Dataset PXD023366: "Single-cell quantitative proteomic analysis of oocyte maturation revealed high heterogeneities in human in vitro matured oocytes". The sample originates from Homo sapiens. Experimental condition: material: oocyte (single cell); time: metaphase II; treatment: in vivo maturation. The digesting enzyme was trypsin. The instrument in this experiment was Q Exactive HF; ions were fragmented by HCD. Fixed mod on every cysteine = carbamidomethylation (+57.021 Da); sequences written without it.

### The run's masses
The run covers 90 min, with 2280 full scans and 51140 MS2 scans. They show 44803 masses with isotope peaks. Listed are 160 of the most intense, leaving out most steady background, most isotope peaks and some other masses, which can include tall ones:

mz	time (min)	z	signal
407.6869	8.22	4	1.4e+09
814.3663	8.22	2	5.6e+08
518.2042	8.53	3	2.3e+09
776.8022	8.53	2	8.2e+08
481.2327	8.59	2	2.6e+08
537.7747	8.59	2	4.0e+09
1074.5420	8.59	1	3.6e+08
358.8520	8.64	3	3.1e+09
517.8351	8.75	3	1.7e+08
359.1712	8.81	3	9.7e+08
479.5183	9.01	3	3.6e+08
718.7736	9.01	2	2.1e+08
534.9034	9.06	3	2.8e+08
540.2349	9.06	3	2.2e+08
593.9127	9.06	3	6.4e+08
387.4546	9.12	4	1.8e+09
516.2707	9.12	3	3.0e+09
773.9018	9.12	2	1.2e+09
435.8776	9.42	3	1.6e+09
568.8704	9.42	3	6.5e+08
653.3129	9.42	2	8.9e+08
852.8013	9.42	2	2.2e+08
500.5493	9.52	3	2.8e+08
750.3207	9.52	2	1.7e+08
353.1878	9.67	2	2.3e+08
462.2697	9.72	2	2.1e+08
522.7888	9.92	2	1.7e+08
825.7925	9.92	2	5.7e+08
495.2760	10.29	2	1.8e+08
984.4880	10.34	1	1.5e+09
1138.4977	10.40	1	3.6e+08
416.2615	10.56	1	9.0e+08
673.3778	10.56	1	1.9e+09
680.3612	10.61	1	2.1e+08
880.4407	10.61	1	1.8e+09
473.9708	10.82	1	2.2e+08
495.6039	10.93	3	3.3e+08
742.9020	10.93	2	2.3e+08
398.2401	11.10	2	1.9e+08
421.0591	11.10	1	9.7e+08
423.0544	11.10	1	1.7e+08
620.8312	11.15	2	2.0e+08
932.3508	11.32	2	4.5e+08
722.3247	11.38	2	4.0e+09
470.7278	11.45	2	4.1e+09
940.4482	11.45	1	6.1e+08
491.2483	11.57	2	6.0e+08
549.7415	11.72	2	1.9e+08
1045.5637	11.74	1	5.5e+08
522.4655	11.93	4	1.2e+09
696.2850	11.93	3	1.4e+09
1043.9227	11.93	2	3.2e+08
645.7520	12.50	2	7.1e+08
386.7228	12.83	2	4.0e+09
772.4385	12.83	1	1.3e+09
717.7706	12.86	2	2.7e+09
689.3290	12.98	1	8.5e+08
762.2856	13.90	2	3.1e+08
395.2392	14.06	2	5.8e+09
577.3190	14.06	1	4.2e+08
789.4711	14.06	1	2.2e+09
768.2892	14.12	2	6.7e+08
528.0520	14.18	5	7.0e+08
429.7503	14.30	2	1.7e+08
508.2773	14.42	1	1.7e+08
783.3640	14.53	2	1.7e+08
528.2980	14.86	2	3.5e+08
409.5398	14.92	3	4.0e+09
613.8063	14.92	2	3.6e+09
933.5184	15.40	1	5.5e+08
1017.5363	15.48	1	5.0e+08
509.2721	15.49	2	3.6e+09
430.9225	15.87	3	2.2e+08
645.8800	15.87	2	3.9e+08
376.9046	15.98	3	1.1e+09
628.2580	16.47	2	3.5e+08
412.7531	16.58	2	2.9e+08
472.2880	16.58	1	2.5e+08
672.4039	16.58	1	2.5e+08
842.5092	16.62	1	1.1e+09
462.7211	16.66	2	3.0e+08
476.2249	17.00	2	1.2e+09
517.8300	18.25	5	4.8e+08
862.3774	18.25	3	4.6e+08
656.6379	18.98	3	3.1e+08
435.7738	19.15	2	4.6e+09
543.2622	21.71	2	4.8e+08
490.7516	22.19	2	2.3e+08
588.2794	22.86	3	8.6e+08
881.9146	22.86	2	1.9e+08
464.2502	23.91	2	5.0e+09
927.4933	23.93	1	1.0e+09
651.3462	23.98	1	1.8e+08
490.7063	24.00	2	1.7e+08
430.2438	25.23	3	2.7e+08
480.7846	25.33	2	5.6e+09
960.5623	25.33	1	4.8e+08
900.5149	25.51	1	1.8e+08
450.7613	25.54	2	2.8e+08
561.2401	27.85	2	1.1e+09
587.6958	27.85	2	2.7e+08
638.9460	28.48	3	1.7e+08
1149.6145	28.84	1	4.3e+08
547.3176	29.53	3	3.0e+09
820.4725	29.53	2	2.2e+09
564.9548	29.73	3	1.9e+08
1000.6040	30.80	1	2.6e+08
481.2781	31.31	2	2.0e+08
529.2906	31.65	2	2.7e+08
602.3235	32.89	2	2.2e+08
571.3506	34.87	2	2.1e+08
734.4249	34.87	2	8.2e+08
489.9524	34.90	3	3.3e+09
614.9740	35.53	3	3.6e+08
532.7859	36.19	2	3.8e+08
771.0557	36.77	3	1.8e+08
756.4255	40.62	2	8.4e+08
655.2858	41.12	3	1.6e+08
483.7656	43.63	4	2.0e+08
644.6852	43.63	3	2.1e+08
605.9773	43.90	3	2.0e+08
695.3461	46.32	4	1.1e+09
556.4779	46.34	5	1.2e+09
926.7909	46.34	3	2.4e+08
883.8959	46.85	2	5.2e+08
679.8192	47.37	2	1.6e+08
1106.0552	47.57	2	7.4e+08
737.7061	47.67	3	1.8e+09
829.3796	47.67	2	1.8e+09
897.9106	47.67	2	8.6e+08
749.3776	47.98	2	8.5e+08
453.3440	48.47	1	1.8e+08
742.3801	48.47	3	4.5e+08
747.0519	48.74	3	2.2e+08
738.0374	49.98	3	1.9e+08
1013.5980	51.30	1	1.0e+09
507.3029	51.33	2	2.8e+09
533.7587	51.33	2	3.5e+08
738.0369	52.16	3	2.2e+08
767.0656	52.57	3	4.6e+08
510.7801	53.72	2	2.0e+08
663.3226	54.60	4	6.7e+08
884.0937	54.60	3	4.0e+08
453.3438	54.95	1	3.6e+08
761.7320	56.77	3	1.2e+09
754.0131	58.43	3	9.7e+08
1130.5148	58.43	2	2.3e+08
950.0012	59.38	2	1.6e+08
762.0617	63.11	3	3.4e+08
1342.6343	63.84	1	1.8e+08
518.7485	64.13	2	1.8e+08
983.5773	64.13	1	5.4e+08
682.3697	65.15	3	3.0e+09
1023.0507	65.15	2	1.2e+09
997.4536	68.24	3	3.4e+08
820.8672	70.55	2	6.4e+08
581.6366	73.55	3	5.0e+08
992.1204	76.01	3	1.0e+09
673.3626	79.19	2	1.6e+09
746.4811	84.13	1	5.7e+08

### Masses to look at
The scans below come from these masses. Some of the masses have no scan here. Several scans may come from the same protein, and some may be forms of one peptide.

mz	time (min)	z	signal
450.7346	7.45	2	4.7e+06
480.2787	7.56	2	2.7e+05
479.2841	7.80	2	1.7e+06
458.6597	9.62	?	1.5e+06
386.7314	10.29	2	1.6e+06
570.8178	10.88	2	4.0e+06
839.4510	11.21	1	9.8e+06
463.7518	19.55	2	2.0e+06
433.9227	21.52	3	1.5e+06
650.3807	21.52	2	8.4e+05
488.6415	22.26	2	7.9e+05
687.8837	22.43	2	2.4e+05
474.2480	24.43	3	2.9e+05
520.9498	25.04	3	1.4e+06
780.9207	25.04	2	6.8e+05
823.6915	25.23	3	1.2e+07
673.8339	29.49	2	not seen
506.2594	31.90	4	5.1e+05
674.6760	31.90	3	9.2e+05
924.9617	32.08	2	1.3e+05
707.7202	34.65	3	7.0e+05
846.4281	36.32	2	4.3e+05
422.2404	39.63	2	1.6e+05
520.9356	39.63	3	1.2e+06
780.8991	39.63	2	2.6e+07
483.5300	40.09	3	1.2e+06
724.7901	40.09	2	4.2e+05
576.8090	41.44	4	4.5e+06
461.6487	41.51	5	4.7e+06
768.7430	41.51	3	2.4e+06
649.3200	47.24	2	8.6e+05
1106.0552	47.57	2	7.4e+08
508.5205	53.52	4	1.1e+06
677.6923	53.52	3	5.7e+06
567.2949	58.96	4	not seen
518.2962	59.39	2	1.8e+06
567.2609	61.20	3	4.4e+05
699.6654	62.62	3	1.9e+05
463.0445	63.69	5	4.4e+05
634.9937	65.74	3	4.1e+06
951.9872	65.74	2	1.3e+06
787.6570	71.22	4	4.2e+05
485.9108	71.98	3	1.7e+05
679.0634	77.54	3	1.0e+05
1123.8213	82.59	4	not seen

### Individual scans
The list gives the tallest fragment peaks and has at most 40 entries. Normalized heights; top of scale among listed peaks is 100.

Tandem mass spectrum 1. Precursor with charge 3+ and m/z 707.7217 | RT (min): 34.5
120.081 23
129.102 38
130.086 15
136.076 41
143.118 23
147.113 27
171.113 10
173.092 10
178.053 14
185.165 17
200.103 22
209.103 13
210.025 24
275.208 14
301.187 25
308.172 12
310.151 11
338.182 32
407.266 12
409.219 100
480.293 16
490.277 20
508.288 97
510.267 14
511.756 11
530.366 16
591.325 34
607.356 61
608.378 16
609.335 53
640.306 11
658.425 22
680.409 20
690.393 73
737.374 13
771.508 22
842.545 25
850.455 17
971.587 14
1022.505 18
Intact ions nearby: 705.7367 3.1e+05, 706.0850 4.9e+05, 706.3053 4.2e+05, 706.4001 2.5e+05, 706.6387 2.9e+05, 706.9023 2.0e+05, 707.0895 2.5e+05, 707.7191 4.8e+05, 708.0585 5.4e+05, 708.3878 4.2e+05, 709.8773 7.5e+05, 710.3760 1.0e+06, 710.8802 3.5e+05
Peptide: AVGPHQFLGDQEAIQAAIKK
Reliability: 99%
Source protein: Bisphosphoglycerate mutase (BPGM, P07738)
Fragment annotation: 147.113 is y1, 275.208 is y2, 530.366 is y5, 658.425 is y6, 771.508 is y7, 842.545 is y8, 971.587 is y9, 171.113 is b2, 737.374 is b7, 850.455 is b8, 1022.505 is b10, 511.756 is b10++, 640.306 is b12++, 129.102 is y1-H2O, 130.086 is y1-NH3, 143.118 is a2, 120.081 is immonium F

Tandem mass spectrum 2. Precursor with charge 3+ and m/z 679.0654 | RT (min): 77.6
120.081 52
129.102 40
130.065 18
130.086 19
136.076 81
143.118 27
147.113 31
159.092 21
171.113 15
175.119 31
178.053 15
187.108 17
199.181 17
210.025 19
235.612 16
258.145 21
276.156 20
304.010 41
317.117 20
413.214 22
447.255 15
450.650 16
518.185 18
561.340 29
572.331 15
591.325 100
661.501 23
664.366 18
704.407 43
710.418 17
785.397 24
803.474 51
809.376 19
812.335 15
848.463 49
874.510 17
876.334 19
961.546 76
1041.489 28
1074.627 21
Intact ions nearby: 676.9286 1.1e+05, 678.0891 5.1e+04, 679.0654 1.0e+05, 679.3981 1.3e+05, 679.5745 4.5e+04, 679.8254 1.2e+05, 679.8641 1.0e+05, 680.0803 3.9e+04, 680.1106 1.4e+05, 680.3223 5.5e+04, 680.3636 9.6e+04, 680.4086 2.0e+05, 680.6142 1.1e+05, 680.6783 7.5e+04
Peptide: VLGHVN[Deamidated]NILISAVLPTAFR
Reliability: 45%
Other possibilities: VLGHVNN[Deamidated]ILISAVLPTAFR (40%)
Source protein: Ganglioside-induced differentiation-associated protein 1 (GDAP1, Q8TB36)
Fragment annotation (first sequence): 175.119 is y1, 591.325 is y5, 704.407 is y6, 803.474 is y7, 874.510 is y8, 848.463 is b8, 961.546 is b9, 1074.627 is b10, 572.331 is b11-H2O++, 258.145 is internal-SAV, 120.081 is immonium F

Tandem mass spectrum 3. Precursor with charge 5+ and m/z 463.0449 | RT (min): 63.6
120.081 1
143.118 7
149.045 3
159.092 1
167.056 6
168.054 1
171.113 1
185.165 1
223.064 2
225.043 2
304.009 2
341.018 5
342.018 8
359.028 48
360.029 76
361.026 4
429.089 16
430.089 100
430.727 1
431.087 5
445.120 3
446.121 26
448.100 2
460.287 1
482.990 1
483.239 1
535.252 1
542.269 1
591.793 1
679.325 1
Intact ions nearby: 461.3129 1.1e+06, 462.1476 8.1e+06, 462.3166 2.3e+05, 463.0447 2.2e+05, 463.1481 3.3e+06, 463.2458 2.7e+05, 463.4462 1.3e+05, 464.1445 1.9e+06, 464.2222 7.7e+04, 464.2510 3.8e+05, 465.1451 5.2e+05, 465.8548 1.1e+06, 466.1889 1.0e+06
Peptide: GIVLHELMHVLGFWHEHTR
Reliability: 90%
Source protein: Astacin-like metalloendopeptidase (ASTL, Q6HA08)
Fragment annotation: 542.269 is y4, 679.325 is y5, 535.252 is y8++, 591.793 is y9++, 171.113 is b2, 143.118 is a2, 120.081 is immonium F, 159.092 is immonium W

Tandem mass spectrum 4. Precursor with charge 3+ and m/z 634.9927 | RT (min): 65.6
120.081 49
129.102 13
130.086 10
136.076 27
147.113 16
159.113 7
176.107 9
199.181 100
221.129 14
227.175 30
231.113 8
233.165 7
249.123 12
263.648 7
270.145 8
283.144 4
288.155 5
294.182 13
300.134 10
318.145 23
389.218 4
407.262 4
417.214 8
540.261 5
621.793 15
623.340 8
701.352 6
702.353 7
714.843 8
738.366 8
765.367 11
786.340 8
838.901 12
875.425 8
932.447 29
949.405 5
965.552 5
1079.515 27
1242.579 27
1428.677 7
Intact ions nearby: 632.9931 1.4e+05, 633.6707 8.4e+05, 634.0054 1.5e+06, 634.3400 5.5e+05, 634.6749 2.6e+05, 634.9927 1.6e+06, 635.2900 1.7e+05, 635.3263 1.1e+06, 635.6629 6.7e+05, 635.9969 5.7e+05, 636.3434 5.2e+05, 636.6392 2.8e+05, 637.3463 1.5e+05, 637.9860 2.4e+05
Peptide: LIFTSVYFGHDSELFK
Reliability: 99%
Source protein: NACHT, LRR and PYD domains-containing protein 9 (NLRP9, Q7RTR0)
Fragment annotation: 147.113 is y1, 294.182 is y2, 407.262 is y3, 623.340 is y5, 738.366 is y6, 875.425 is y7, 932.447 is y8, 1079.515 is y9, 540.261 is y9++, 1242.579 is y10, 621.793 is y10++, 1428.677 is y12, 714.843 is y12++, 765.367 is y13++, 838.901 is y14++, 227.175 is b2, 129.102 is y1-H2O, 130.086 is y1-NH3, 199.181 is a2, 221.129 is internal-FT-CO, 231.113 is internal-FT-H2O, 249.123 is internal-FT, 270.145 is internal-TSV-H2O, 288.155 is internal-TSV, 120.081 is immonium F, 136.076 is immonium Y

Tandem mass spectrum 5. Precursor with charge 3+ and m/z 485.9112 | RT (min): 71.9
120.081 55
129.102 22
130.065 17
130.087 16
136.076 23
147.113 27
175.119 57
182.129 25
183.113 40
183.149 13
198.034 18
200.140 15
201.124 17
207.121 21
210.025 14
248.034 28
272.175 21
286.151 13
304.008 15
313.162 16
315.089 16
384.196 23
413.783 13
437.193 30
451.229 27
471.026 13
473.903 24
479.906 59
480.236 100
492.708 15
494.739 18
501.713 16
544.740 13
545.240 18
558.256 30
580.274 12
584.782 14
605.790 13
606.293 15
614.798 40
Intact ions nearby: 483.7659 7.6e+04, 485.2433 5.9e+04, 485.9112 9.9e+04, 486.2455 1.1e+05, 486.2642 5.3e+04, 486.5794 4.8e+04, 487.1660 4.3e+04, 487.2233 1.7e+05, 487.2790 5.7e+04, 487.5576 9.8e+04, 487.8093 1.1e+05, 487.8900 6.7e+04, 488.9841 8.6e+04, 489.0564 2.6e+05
Peptide: QVILEALAEFER + a calcium ion in place of two protons (+37.947 Da) (site open)
Reliability: 90%
Source protein: Astacin-like metalloendopeptidase (ASTL, Q6HA08)
Fragment annotation: 175.119 is y1, 451.229 is y3, 580.274 is y4, 501.713 is y8++, 558.256 is y9++, 614.798 is y10++, 286.151 is y2-H2O, 492.708 is y8-H2O++, 605.790 is y10-H2O++, 200.140 is a2, 479.906 is precursor-H2O+++, 480.236 is precursor-NH3+++, 120.081 is immonium F, 606.293 is y10-H2O++ isotope

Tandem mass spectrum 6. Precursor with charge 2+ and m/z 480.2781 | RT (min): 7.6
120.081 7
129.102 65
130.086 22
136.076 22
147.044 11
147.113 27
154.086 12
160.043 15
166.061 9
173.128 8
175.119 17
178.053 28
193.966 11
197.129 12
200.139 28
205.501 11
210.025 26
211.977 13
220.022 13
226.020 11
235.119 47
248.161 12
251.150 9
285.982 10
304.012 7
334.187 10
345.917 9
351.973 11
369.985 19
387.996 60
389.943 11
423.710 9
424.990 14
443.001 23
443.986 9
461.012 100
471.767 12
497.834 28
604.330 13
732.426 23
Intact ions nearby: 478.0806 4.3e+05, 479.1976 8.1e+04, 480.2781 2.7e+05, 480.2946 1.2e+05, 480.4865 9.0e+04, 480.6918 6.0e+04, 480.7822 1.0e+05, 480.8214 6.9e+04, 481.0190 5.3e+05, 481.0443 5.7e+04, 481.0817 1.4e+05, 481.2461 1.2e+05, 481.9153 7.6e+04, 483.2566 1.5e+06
Peptide: NLKNEITK
Reliability: 85%
Fragment annotation: 147.113 is y1, 248.161 is y2, 604.330 is y5, 732.426 is y6, 129.102 is y1-H2O, 130.086 is y1-NH3, 200.139 is a2, 471.767 is precursor-NH3++

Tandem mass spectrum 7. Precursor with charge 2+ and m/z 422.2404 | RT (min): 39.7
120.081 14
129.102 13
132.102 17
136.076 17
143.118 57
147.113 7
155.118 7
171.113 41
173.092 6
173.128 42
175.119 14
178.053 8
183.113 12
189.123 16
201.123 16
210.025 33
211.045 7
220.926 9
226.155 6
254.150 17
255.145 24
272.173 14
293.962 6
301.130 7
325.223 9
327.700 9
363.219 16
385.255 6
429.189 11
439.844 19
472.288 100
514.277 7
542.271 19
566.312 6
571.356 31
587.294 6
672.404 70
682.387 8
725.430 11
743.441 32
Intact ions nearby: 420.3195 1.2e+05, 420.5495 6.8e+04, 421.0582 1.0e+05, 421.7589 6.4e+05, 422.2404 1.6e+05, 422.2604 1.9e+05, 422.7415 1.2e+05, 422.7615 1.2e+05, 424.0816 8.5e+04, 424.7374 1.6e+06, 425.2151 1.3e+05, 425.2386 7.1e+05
Peptide: HYGALIGL
Reliability: 80%
Source protein: Bisphosphoglycerate mutase (BPGM, P07738), if the peptide is right
Fragment annotation: 132.102 is y1, 189.123 is y2, 301.130 is b2, 429.189 is b4, 542.271 is b5, 171.113 is y2-H2O, 514.277 is a5, 136.076 is immonium Y

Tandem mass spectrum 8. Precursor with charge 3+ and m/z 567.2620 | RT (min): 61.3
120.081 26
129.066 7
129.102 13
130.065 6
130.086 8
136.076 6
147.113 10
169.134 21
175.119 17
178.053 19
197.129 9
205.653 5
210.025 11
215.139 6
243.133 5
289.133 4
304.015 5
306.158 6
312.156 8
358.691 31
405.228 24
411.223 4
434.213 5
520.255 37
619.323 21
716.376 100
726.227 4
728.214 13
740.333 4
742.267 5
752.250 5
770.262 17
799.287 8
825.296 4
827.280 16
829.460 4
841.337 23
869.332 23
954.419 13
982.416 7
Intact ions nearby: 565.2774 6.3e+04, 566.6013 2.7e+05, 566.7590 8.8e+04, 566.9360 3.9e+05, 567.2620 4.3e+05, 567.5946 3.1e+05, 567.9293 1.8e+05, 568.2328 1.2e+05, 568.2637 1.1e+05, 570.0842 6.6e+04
Peptide: GAEEMETVIPVDVMR + an aluminium ion in place of three protons (+23.958 Da) (site open)
Reliability: 90%
Source protein: Parkinson disease protein 7 (PARK7, Q99497)
Fragment annotation: 175.119 is y1, 306.158 is y2, 405.228 is y3, 520.255 is y4, 619.323 is y5, 716.376 is y6, 358.691 is y6++, 829.460 is y7, 129.066 is b2, 289.133 is y2-NH3, 169.134 is internal-PV-CO, 197.129 is internal-PV, 312.156 is internal-PVD, 411.223 is internal-PVDV

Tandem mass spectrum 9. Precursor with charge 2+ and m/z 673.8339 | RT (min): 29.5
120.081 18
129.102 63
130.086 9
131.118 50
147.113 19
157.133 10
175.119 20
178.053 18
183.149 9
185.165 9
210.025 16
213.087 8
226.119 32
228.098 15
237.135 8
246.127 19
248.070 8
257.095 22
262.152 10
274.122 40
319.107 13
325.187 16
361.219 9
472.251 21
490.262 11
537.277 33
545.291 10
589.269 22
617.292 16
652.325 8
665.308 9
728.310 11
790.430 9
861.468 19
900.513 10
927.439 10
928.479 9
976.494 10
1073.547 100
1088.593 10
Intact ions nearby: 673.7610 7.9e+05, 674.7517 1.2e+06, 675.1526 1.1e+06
Peptide: ICPDASLEDAKK
Reliability: 99%
Source protein: Parkinson disease protein 7 (PARK7, Q99497)
Fragment annotation: 147.113 is y1, 790.430 is y7, 861.468 is y8, 976.494 is y9, 1073.547 is y10, 537.277 is y10++, 617.292 is y11++, 274.122 is b2, 129.102 is y1-H2O, 130.086 is y1-NH3, 246.127 is a2

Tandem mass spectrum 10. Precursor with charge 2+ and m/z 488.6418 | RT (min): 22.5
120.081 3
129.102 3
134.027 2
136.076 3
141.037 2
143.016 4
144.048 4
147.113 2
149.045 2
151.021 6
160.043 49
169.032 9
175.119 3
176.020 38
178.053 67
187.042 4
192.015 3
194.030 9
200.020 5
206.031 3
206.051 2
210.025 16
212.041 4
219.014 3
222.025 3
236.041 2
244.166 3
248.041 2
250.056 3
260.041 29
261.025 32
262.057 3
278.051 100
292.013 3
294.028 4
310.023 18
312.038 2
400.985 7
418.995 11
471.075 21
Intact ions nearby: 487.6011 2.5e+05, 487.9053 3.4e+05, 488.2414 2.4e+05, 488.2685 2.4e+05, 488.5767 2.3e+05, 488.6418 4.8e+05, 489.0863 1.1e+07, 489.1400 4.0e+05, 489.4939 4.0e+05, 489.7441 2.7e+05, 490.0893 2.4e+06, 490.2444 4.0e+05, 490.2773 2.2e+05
Peptide: not identified

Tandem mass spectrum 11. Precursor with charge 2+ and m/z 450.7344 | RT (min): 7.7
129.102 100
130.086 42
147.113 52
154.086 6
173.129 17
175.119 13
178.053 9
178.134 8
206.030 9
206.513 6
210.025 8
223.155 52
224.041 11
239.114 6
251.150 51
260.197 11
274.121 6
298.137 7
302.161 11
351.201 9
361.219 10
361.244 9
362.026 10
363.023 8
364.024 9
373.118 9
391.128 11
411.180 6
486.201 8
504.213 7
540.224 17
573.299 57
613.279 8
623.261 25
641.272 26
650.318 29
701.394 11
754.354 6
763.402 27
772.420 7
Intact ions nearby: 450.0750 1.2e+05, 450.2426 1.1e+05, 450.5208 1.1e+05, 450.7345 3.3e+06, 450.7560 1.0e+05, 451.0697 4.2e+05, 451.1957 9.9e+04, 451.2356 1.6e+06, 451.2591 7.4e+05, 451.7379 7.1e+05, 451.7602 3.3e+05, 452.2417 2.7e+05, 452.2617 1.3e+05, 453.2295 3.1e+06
Peptide: HLCETLK
Reliability: 99%
Source protein: NACHT, LRR and PYD domains-containing protein 9 (NLRP9, Q7RTR0)
Fragment annotation: 147.113 is y1, 260.197 is y2, 361.244 is y3, 650.318 is y5, 763.402 is y6, 251.150 is b2, 411.180 is b3, 540.224 is b4, 641.272 is b5, 754.354 is b6, 129.102 is y1-H2O, 130.086 is y1-NH3, 623.261 is b5-H2O, 223.155 is a2, 613.279 is a5, 274.121 is internal-LC, 373.118 is internal-CET-H2O, 391.128 is internal-CET, 504.213 is internal-LCET

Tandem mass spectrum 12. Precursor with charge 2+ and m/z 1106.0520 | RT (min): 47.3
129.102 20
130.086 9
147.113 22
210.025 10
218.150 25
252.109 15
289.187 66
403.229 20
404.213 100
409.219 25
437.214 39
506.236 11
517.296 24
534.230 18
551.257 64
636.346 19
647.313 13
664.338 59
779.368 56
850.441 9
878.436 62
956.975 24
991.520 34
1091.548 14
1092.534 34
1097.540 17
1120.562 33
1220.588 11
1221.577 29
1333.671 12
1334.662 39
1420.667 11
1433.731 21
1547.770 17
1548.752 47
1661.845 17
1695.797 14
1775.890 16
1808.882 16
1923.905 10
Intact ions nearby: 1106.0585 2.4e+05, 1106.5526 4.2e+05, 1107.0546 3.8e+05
Peptide: LGEHNIDVLEGNEQFINAAK
Reliability: 90%
Source protein: Trypsin (P00761, Sus scrofa), a common contaminant
Fragment annotation: 147.113 is y1, 218.150 is y2, 289.187 is y3, 403.229 is y4, 1091.548 is y10, 1220.588 is y11, 1333.671 is y12, 1547.770 is y14, 437.214 is b4, 551.257 is b5, 664.338 is b6, 779.368 is b7, 878.436 is b8, 991.520 is b9, 1120.562 is b10, 1420.667 is b13, 1695.797 is b15, 1808.882 is b16, 129.102 is y1-H2O, 130.086 is y1-NH3, 534.230 is b5-NH3, 647.313 is b6-NH3, 409.219 is a4, 636.346 is a6, 850.441 is a8, 1097.540 is precursor-NH3++, 252.109 is internal-HN

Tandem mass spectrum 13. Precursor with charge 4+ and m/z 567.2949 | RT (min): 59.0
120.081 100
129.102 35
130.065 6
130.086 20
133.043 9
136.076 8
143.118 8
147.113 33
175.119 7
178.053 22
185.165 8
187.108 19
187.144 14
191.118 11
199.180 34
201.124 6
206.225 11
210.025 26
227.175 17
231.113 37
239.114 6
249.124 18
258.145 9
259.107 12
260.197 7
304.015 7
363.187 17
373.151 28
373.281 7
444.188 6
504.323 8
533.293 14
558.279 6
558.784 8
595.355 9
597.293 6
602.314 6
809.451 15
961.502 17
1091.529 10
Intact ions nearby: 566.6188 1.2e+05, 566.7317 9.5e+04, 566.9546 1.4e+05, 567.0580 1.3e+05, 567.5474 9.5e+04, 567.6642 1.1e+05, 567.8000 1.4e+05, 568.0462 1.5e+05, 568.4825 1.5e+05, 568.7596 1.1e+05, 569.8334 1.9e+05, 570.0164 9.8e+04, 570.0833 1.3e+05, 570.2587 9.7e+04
Peptide: IITHPN[Ammonia-loss]FNGNTLDNDIMLIK
Reliability: 10%
Other possibilities: IITHPNFN[Ammonia-loss]GNTLDNDIMLIK (10%); IITHPNFNGN[Ammonia-loss]TLDNDIMLIK (10%)
Source protein: Trypsin (P00761, Sus scrofa), a common contaminant, if the peptide is right
Fragment annotation (first sequence): 147.113 is y1, 260.197 is y2, 373.281 is y3, 187.144 is y3++, 504.323 is y4, 961.502 is y8, 227.175 is b2, 1091.529 is b10, 129.102 is y1-H2O, 130.086 is y1-NH3, 199.180 is a2, 239.114 is internal-TH, 120.081 is immonium F

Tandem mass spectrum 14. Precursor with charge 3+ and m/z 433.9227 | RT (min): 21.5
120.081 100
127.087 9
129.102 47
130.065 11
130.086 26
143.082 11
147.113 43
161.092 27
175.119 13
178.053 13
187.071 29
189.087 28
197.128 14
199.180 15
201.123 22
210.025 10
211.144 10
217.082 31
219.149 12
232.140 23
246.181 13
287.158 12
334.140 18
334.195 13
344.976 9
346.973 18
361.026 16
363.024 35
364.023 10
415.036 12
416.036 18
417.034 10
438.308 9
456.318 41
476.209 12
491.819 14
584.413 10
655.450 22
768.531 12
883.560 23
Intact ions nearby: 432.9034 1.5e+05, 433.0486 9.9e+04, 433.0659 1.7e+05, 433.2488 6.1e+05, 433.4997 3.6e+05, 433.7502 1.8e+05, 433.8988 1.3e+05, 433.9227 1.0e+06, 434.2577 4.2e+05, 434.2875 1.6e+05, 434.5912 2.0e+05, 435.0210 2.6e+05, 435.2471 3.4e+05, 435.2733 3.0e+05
Peptide: TSEVDLAKPLVK
Reliability: 99%
Source protein: Programmed cell death 6-interacting protein (PDCD6IP, Q8WUM4)
Fragment annotation: 147.113 is y1, 246.181 is y2, 456.318 is y4, 584.413 is y5, 655.450 is y6, 768.531 is y7, 883.560 is y8, 491.819 is y9++, 189.087 is b2, 129.102 is y1-H2O, 130.086 is y1-NH3, 438.308 is y4-H2O, 161.092 is a2

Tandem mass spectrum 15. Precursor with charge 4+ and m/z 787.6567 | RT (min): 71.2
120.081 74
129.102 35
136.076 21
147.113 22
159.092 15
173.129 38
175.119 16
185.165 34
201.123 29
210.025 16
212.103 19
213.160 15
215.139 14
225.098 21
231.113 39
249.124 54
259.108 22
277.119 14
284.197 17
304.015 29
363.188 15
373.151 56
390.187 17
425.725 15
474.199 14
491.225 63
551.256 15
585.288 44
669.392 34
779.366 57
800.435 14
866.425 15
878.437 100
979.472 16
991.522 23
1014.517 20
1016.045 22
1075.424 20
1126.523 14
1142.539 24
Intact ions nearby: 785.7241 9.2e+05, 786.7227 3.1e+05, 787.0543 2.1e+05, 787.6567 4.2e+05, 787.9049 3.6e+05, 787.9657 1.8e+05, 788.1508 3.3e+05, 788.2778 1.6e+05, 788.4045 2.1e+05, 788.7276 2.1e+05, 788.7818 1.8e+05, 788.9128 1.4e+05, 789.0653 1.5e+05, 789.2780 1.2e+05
Compared with scan 12, the neutral mass is about 936.51 Da heavier. Recurring here: that scan's b5, b7, b8 and b9.
Peptide: LGEHNIDVLEGNEQFINAAKIITHPNFN
Reliability: 90%
Source protein: Trypsin (P00761, Sus scrofa), a common contaminant
Fragment annotation: 491.225 is y4, 800.435 is y14++, 1014.517 is y18++, 551.256 is b5, 779.366 is b7, 390.187 is b7++, 878.437 is b8, 991.522 is b9, 474.199 is y4-NH3, 120.081 is immonium F

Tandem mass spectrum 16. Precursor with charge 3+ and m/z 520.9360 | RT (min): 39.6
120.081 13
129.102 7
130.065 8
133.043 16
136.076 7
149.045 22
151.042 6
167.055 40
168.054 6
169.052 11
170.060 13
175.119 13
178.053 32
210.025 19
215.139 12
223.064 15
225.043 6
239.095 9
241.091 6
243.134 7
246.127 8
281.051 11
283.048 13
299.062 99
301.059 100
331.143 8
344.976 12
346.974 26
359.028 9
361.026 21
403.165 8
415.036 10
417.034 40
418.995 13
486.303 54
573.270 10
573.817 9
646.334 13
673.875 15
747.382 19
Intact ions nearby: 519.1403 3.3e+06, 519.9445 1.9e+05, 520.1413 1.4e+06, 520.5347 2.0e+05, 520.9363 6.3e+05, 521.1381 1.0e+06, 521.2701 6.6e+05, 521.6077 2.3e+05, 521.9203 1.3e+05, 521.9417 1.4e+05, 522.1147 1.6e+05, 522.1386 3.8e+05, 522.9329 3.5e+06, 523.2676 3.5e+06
Peptide: LECLGLQTCPITR
Reliability: 99%
Source protein: NACHT, LRR and PYD domains-containing protein 9 (NLRP9, Q7RTR0)
Fragment annotation: 175.119 is y1, 486.303 is y4, 646.334 is y5, 747.382 is y6, 243.134 is b2, 403.165 is b3, 573.270 is b5, 215.139 is a2, 133.043 is immonium C(cam)

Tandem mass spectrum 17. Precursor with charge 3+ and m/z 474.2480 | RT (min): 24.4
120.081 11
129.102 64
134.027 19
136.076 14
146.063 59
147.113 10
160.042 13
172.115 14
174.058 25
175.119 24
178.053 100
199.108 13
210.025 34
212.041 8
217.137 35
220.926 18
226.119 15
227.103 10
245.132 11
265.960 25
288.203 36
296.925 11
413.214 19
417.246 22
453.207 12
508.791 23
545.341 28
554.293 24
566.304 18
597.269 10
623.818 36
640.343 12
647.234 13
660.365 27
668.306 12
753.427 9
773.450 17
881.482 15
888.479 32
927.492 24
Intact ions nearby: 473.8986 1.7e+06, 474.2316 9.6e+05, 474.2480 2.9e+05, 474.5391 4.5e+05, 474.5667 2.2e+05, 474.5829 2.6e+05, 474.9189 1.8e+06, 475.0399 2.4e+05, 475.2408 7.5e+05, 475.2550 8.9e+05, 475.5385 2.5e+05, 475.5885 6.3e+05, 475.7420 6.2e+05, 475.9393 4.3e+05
Peptide: not identified

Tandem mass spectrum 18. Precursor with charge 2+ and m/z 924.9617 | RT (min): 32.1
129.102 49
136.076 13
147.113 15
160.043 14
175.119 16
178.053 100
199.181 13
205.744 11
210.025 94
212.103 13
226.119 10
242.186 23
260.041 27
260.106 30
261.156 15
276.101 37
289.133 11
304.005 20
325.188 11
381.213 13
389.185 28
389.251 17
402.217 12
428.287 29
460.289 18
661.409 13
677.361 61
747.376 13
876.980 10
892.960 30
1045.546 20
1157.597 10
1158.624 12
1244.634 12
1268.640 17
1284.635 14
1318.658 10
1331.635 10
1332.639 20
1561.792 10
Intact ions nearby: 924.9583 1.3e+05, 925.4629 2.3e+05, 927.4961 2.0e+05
Peptide: CKLECLGLQTCPITR
Reliability: 85%
Source protein: NACHT, LRR and PYD domains-containing protein 9 (NLRP9, Q7RTR0)
Fragment annotation: 175.119 is y1, 389.251 is y3, 747.376 is y6, 1045.546 is y9, 1158.624 is y10, 1318.658 is y11, 289.133 is b2, 402.217 is b3

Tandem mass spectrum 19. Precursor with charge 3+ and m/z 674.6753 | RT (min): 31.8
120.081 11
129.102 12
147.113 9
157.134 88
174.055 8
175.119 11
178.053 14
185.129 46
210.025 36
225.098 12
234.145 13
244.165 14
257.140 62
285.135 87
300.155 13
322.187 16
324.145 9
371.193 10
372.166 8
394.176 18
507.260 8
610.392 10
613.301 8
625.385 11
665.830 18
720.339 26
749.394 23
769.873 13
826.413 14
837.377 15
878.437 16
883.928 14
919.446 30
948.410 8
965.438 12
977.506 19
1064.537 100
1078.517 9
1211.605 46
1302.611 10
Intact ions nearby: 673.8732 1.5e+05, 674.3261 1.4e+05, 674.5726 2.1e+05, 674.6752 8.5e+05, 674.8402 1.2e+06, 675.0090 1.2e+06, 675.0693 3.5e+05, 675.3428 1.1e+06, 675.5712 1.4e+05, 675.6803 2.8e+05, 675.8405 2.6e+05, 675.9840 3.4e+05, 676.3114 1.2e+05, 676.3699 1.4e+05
Peptide: ALADLVHSHIQSNELCSK
Reliability: 99%
Source protein: Ferrochelatase, mitochondrial (FECH, P22830)
Fragment annotation: 147.113 is y1, 234.145 is y2, 394.176 is y3, 507.260 is y4, 837.377 is y7, 965.438 is y8, 1078.517 is y9, 1302.611 is y11, 720.339 is y12++, 769.873 is y13++, 826.413 is y14++, 883.928 is y15++, 919.446 is y16++, 613.301 is y16+++, 185.129 is b2, 371.193 is b4, 129.102 is y1-H2O, 948.410 is y8-NH3, 157.134 is a2, 300.155 is internal-LAD

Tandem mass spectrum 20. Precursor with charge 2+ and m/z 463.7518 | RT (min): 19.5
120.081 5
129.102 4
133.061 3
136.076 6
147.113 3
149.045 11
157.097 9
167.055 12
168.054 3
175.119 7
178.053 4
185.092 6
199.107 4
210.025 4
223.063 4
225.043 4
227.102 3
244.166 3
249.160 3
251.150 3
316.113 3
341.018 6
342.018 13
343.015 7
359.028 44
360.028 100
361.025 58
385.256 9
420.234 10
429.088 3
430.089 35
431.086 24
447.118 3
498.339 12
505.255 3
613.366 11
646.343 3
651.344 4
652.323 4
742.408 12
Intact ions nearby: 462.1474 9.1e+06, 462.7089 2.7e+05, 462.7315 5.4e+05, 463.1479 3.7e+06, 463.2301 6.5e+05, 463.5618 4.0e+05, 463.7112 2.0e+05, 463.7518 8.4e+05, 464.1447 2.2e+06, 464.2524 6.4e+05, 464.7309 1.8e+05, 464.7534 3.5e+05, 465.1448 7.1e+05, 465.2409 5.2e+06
Peptide: SPEDLPLR
Reliability: 99%
Source protein: Wolframin (WFS1, O76024)
Fragment annotation: 175.119 is y1, 385.256 is y3, 498.339 is y4, 613.366 is y5, 742.408 is y6, 420.234 is y7++, 185.092 is b2, 157.097 is a2

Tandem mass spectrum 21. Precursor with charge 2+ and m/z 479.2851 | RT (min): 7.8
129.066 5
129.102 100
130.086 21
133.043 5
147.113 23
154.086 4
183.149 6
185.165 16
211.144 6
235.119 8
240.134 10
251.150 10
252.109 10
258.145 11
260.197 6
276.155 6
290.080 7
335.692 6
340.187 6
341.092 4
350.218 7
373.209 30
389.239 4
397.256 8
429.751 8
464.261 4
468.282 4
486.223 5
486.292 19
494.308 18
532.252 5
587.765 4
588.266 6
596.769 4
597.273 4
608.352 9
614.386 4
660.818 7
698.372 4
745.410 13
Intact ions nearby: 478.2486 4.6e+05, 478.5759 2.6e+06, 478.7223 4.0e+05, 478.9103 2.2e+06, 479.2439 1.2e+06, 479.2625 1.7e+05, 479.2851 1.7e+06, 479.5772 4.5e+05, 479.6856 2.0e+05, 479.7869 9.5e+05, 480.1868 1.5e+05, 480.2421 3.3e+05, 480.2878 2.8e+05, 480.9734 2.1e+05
Peptide: VLHNPHLK
Reliability: 99%
Source protein: NACHT, LRR and PYD domains-containing protein 9 (NLRP9, Q7RTR0)
Fragment annotation: 147.113 is y1, 260.197 is y2, 397.256 is y3, 494.308 is y4, 608.352 is y5, 745.410 is y6, 373.209 is y6++, 429.751 is y7++, 350.218 is b3, 464.261 is b4, 698.372 is b6, 129.102 is y1-H2O, 130.086 is y1-NH3, 185.165 is a2, 486.223 is internal-HNPH

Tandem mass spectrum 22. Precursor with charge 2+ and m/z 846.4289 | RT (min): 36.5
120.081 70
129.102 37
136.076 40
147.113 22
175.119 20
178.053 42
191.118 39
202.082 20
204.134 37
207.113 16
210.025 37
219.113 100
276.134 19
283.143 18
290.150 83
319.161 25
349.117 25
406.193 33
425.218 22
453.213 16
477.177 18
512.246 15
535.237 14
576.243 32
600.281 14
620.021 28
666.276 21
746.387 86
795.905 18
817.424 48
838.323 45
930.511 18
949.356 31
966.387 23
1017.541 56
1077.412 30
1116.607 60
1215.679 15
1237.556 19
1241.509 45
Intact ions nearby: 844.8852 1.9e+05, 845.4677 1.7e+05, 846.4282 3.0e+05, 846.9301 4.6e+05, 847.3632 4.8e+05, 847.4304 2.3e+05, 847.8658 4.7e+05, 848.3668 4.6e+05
Peptide: SGGM[Oxidation]QVVSLAPTCLQK
Reliability: 99%
Source protein: Astacin-like metalloendopeptidase (ASTL, Q6HA08)
Fragment annotation: 147.113 is y1, 746.387 is y6, 817.424 is y7, 930.511 is y8, 1017.541 is y9, 1116.607 is y10, 1215.679 is y11, 202.082 is b3, 349.117 is b4, 477.177 is b5, 576.243 is b6, 129.102 is y1-H2O, 512.246 is b6-CH4SO, 600.281 is internal-PTCLQ

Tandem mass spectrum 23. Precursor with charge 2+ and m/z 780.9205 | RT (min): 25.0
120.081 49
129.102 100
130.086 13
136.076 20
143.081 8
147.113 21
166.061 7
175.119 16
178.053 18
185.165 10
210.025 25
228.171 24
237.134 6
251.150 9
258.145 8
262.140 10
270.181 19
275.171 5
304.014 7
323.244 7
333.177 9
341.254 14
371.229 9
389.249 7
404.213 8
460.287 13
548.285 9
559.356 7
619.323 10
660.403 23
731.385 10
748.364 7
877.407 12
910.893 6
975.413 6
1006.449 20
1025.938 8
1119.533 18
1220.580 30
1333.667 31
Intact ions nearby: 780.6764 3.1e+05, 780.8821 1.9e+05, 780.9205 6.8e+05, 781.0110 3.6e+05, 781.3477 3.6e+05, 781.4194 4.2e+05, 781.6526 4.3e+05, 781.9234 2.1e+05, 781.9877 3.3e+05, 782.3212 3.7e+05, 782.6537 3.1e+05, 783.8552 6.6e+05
Peptide: VKLTLEEEACLQK
Reliability: 99%
Source protein: L-lactate dehydrogenase A-like 6A (LDHAL6A, Q6ZMR3)
Fragment annotation: 147.113 is y1, 275.171 is y2, 548.285 is y4, 619.323 is y5, 748.364 is y6, 877.407 is y7, 1006.449 is y8, 1119.533 is y9, 1220.580 is y10, 1333.667 is y11, 731.385 is y12++, 228.171 is b2, 341.254 is b3, 129.102 is y1-H2O, 130.086 is y1-NH3, 258.145 is y2-NH3, 371.229 is y3-NH3, 323.244 is b3-H2O

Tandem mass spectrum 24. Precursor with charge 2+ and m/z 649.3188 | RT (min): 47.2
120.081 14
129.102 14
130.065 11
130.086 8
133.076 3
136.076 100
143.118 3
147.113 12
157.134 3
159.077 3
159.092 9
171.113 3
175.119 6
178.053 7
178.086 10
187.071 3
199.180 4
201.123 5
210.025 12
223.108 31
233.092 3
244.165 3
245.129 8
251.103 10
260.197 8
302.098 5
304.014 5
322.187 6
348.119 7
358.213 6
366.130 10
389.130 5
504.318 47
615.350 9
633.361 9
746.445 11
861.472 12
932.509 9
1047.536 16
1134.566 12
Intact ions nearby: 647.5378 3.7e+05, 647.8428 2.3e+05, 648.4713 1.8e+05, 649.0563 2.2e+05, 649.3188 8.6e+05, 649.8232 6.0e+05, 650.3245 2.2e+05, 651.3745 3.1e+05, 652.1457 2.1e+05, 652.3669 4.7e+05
Peptide: YSDADIEPFLK
Reliability: 99%
Source protein: Cytoskeleton-associated protein 5 (CKAP5, Q14008)
Fragment annotation: 147.113 is y1, 260.197 is y2, 504.318 is y4, 633.361 is y5, 746.445 is y6, 861.472 is y7, 932.509 is y8, 1047.536 is y9, 1134.566 is y10, 251.103 is b2, 366.130 is b3, 129.102 is y1-H2O, 130.086 is y1-NH3, 615.350 is y5-H2O, 233.092 is b2-H2O, 348.119 is b3-H2O, 223.108 is a2, 159.077 is internal-DA-CO, 187.071 is internal-DA, 245.129 is internal-PF, 302.098 is internal-DAD, 358.213 is internal-PFL, 389.130 is internal-SDAD, 120.081 is immonium F, 136.076 is immonium Y

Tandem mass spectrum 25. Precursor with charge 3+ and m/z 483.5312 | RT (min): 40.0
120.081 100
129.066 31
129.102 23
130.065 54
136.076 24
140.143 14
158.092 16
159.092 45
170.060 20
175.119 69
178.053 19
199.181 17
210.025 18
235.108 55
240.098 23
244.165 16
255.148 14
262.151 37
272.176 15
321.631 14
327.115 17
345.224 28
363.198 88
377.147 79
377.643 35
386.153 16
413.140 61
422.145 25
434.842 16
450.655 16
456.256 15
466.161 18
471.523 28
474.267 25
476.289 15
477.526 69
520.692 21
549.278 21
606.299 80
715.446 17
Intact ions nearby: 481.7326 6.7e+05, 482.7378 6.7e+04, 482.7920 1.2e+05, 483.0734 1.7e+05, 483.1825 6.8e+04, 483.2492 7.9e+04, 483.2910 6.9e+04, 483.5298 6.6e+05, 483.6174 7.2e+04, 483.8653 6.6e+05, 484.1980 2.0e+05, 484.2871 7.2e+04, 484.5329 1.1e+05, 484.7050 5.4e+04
Peptide: EQFLDGDGWTSR with a calcium ion in place of two protons (+37.947 Da); the site is not settled
Reliability: 90%
Source protein: Calreticulin (CALR, P27797)
Fragment annotation: 175.119 is y1, 262.151 is y2, 363.198 is y3, 549.278 is y4, 606.299 is y5, 466.161 is y8++, 158.092 is y1-NH3, 240.098 is b2-H2O, 477.526 is precursor-H2O+++, 120.081 is immonium F, 159.092 is immonium W

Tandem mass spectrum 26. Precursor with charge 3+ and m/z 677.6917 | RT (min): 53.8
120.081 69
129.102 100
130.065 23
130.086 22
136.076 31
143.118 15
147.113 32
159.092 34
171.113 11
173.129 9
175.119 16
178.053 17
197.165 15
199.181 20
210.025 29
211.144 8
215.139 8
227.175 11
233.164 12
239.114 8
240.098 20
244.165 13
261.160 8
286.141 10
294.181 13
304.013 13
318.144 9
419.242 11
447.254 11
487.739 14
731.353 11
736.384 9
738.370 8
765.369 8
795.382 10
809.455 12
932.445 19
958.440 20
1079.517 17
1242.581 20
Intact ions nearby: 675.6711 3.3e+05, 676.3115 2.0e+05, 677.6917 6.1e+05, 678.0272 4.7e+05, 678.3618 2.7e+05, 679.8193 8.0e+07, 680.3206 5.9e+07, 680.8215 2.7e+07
Relative to scan 4, the neutral mass is about 128.10 Da heavier. Shared peaks include that scan's y1, y2, y6, y8, y9, y10 and y13++.
Peptide: KLIFTSVYFGHDSELFK
Reliability: 90%
Source protein: NACHT, LRR and PYD domains-containing protein 9 (NLRP9, Q7RTR0)
Fragment annotation: 147.113 is y1, 294.181 is y2, 738.370 is y6, 932.445 is y8, 1079.517 is y9, 1242.581 is y10, 765.369 is y13++, 129.102 is y1-H2O, 130.086 is y1-NH3, 120.081 is immonium F, 136.076 is immonium Y

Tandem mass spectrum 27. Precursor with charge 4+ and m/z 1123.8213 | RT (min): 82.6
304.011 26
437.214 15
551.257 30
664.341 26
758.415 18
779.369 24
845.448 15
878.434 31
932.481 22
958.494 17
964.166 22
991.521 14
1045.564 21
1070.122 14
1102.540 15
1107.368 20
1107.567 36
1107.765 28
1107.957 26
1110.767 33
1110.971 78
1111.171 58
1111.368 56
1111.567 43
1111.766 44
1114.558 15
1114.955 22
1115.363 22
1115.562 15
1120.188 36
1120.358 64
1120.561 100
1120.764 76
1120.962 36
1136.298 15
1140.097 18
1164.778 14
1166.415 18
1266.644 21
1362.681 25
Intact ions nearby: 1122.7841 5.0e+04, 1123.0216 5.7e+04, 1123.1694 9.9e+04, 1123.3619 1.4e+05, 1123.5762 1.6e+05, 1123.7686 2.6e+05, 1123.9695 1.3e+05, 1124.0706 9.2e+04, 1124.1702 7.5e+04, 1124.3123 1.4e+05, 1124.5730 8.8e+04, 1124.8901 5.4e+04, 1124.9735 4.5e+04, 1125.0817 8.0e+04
Peptide: LGEHNIDVLEGNEQFINAAKIITHPNFN[Deamidated]GNTLDNDIM[Oxidation]LIK
Reliability: 25%
Other possibilities: LGEHNIDVLEGNEQFINAAKIITHPNFNGNTLDNDIM[Oxidation]LIK as its M+1 isotope (15%); LGEHNIDVLEGNEQFIN[Deamidated]AAKIITHPNFNGNTLDNDIM[Oxidation]LIK (5%); LGEHNIDVLEGNEQFINAAKIITHPN[Deamidated]FNGNTLDNDIM[Oxidation]LIK (5%)
Source protein: Trypsin (P00761, Sus scrofa), a common contaminant, if the peptide is right
Fragment annotation (first sequence): 1362.681 is y12, 437.214 is b4, 551.257 is b5, 664.341 is b6, 779.369 is b7, 878.434 is b8, 991.521 is b9, 1120.561 is b10, 845.448 is y7-NH3

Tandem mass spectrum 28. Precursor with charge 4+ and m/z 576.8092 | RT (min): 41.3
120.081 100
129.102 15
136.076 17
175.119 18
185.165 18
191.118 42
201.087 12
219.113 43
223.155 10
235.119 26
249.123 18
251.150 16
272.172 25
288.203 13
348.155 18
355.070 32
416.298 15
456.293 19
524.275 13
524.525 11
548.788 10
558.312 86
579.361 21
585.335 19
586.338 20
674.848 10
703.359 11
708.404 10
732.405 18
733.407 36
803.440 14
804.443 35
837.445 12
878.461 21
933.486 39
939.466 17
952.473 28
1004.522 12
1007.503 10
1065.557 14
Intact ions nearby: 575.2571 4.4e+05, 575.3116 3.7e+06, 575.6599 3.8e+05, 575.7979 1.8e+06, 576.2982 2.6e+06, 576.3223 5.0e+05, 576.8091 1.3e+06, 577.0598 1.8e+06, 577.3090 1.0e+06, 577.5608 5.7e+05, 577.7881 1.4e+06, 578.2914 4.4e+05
Peptide: IPHLTISHGPWIDEEYKIR
Reliability: 99%
Source protein: NACHT, LRR and PYD domains-containing protein 9 (NLRP9, Q7RTR0)
Fragment annotation: 175.119 is y1, 288.203 is y2, 416.298 is y3, 579.361 is y4, 708.404 is y5, 837.445 is y6, 952.473 is y7, 1065.557 is y8, 674.848 is y10++, 703.359 is y11++, 524.275 is y8-H2O++, 136.076 is immonium Y

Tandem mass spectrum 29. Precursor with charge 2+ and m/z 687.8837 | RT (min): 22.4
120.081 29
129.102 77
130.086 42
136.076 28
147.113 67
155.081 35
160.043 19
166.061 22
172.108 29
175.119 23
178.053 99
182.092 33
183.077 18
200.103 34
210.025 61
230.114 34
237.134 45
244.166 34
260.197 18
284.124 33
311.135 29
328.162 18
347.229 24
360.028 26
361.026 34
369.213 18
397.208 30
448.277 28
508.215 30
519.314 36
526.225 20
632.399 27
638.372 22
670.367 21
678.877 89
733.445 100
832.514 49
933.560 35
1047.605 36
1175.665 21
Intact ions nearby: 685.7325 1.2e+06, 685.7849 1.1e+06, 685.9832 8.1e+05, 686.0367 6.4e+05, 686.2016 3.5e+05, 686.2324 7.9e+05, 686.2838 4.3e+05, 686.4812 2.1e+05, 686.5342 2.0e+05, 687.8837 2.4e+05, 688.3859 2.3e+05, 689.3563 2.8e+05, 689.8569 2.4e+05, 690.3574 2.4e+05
Peptide: QAQNTVTLATSIK
Reliability: 99%
Source protein: Citramalyl-CoA lyase, mitochondrial (CLYBL, Q8N0X4)
Fragment annotation: 147.113 is y1, 260.197 is y2, 347.229 is y3, 448.277 is y4, 519.314 is y5, 632.399 is y6, 733.445 is y7, 832.514 is y8, 933.560 is y9, 1047.605 is y10, 1175.665 is y11, 200.103 is b2, 328.162 is b3, 129.102 is y1-H2O, 130.086 is y1-NH3, 182.092 is b2-H2O, 183.077 is b2-NH3, 311.135 is b3-NH3, 526.225 is b5-NH3, 172.108 is a2, 678.877 is precursor-H2O++

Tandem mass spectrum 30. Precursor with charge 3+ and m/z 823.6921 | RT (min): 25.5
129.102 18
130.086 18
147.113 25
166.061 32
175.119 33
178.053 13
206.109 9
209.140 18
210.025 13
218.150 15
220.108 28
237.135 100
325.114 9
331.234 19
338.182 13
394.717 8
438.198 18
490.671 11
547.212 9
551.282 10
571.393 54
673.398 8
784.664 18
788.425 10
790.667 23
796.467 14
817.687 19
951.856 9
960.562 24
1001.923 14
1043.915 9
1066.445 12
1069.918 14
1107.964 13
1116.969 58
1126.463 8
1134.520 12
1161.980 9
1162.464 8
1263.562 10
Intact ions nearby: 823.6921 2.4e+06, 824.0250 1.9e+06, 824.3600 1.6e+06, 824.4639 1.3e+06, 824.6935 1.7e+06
Peptide: YVHPLTEEAIEEMERDGLER plus an iron(III) ion in place of three protons (+52.911 Da), site not determined
Reliability: 40%
Source protein: Ferrochelatase, mitochondrial (FECH, P22830), if the peptide is right
Fragment annotation: 175.119 is y1, 1134.520 is y9, 1263.562 is y10, 547.212 is b9++, 817.687 is precursor-H2O+++

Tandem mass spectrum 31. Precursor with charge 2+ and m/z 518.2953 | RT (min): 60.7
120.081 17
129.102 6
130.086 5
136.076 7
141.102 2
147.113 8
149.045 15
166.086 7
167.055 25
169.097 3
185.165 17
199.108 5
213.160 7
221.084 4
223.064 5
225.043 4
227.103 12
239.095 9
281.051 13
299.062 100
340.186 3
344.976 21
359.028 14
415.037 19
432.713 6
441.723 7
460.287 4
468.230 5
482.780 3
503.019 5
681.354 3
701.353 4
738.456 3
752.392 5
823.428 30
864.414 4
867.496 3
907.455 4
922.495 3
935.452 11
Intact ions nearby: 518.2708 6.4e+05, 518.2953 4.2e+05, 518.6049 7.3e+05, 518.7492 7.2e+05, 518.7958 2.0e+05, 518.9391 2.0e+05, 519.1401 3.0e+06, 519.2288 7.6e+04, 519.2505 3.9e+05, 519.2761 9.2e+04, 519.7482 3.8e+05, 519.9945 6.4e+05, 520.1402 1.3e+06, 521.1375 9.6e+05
Peptide: VS[Dehydrated]ELHLEVK
Reliability: 40%
Source protein: Protein kinase C and casein kinase substrate in neurons protein 2 (PACSIN2, Q9UNF0), if the peptide is right
Fragment annotation: 147.113 is y1, 738.456 is y6, 867.496 is y7, 169.097 is b2, 129.102 is y1-H2O, 130.086 is y1-NH3, 141.102 is a2

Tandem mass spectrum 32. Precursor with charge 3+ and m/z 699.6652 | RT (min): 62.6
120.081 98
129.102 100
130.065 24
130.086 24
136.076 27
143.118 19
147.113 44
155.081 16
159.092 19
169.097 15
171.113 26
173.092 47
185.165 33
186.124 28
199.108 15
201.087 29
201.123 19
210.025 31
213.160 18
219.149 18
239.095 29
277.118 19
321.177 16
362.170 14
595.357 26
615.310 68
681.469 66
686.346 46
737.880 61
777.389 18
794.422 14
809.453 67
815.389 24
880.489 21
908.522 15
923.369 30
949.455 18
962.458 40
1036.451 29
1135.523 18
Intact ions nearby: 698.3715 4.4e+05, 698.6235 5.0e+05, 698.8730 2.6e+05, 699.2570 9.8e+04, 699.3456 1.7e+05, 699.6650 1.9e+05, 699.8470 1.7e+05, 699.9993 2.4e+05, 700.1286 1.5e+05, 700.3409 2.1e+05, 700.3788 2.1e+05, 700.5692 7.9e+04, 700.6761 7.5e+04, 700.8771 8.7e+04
Peptide: AEDNADTLALVFEAPNQEK with a sodium ion in place of a proton (+21.982 Da) (unlocalised)
Reliability: 40%
Source protein: Proliferating cell nuclear antigen (PCNA, P12004), if the peptide is right
Fragment annotation: 147.113 is y1, 615.310 is y5, 686.346 is y6, 815.389 is y7, 962.458 is y8, 201.087 is b2, 923.369 is b9, 1036.451 is b10, 1135.523 is b11, 129.102 is y1-H2O, 130.086 is y1-NH3, 173.092 is a2, 120.081 is immonium F

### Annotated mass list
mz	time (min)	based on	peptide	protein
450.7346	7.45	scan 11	HLCETLK	NLRP9
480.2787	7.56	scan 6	NLKNEITK	-
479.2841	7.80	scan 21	VLHNPHLK	NLRP9
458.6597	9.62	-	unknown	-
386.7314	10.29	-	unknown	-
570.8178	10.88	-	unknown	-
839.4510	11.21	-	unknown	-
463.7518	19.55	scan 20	SPEDLPLR	WFS1
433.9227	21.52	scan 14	TSEVDLAKPLVK	PDCD6IP
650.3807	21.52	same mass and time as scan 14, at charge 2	TSEVDLAKPLVK	PDCD6IP
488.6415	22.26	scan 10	unknown	-
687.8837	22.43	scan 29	QAQNTVTLATSIK	CLYBL
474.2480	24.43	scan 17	unknown	-
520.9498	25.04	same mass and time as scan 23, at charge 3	VKLTLEEEACLQK	LDHAL6A
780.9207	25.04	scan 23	VKLTLEEEACLQK	LDHAL6A
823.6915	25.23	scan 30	YVHPLTEEAIEEMERDGLER with an iron(III) ion in place of three protons (+52.911 Da) (unlocalised) (only a guess)	FECH, if the peptide is right
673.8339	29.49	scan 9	ICPDASLEDAKK	PARK7
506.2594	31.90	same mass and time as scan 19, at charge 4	ALADLVHSHIQSNELCSK	FECH
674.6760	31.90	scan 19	ALADLVHSHIQSNELCSK	FECH
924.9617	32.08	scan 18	CKLECLGLQTCPITR	NLRP9
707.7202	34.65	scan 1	AVGPHQFLGDQEAIQAAIKK	BPGM
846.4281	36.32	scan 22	SGGM[Oxidation]QVVSLAPTCLQK	ASTL
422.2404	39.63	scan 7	HYGALIGL (uncertain)	BPGM, if the peptide is right
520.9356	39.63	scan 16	LECLGLQTCPITR	NLRP9
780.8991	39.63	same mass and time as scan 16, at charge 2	LECLGLQTCPITR	NLRP9
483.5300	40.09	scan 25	EQFLDGDGWTSR with a calcium ion in place of two protons (+37.947 Da); the site is not settled	CALR
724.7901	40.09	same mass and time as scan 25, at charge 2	EQFLDGDGWTSR with a calcium ion in place of two protons (+37.947 Da); the site is not settled	CALR
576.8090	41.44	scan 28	IPHLTISHGPWIDEEYKIR	NLRP9
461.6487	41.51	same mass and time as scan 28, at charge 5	IPHLTISHGPWIDEEYKIR	NLRP9
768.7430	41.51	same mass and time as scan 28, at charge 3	IPHLTISHGPWIDEEYKIR	NLRP9
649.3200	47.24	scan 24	YSDADIEPFLK	CKAP5
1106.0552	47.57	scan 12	LGEHNIDVLEGNEQFINAAK	Trypsin (P00761) of Sus scrofa, a contaminant
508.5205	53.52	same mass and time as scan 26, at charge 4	KLIFTSVYFGHDSELFK	NLRP9
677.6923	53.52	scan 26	KLIFTSVYFGHDSELFK	NLRP9
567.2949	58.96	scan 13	IITHPN[Ammonia-loss]FNGNTLDNDIMLIK (only a guess)	Trypsin (P00761) of Sus scrofa, a contaminant, if the peptide is right
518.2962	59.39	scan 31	VS[Dehydrated]ELHLEVK (only a guess)	PACSIN2, if the peptide is right
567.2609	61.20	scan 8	GAEEMETVIPVDVMR and an aluminium ion in place of three protons (+23.958 Da), position not fixed by the fragments	PARK7
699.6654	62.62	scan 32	AEDNADTLALVFEAPNQEK + a sodium ion in place of a proton (+21.982 Da) (site open) (only a guess)	PCNA, if the peptide is right
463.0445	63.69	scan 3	GIVLHELMHVLGFWHEHTR	ASTL
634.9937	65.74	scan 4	LIFTSVYFGHDSELFK	NLRP9
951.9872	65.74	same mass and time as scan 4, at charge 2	LIFTSVYFGHDSELFK	NLRP9
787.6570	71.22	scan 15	LGEHNIDVLEGNEQFINAAKIITHPNFN	Trypsin (P00761) of Sus scrofa, a contaminant
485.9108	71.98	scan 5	QVILEALAEFER with a calcium ion in place of two protons (+37.947 Da) (unlocalised)	ASTL
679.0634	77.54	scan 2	VLGHVN[Deamidated]NILISAVLPTAFR (site uncertain)	GDAP1
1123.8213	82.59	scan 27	LGEHNIDVLEGNEQFINAAKIITHPNFN[Deamidated]GNTLDNDIM[Oxidation]LIK (only a guess)	Trypsin (P00761) of Sus scrofa, a contaminant, if the peptide is right

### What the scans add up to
- Scans 3, 5 and 22: 3 peptides of Astacin-like metalloendopeptidase (ASTL, Q6HA08). These scans cover residues 118-129, 160-175 and 178-196 of its 431 residues.
- Scans 4, 11, 16, 18, 21, 26 and 28: 7 peptides of NACHT, LRR and PYD domains-containing protein 9 (NLRP9, Q7RTR0). These scans cover residues 663-679, 681-688, 704-710, 885-899 and 969-987 of its 991 residues.
- Scans 8 and 9: 2 peptides of Parkinson disease protein 7 (PARK7, Q99497). These scans cover residues 13-27 and 52-63 of its 189 residues.
- Scans 12 and 15: 2 peptides of Trypsin (P00761, Sus scrofa), a common contaminant. These scans cover residues 58-85 of its 231 residues. Scans 13 and 27 may belong here too.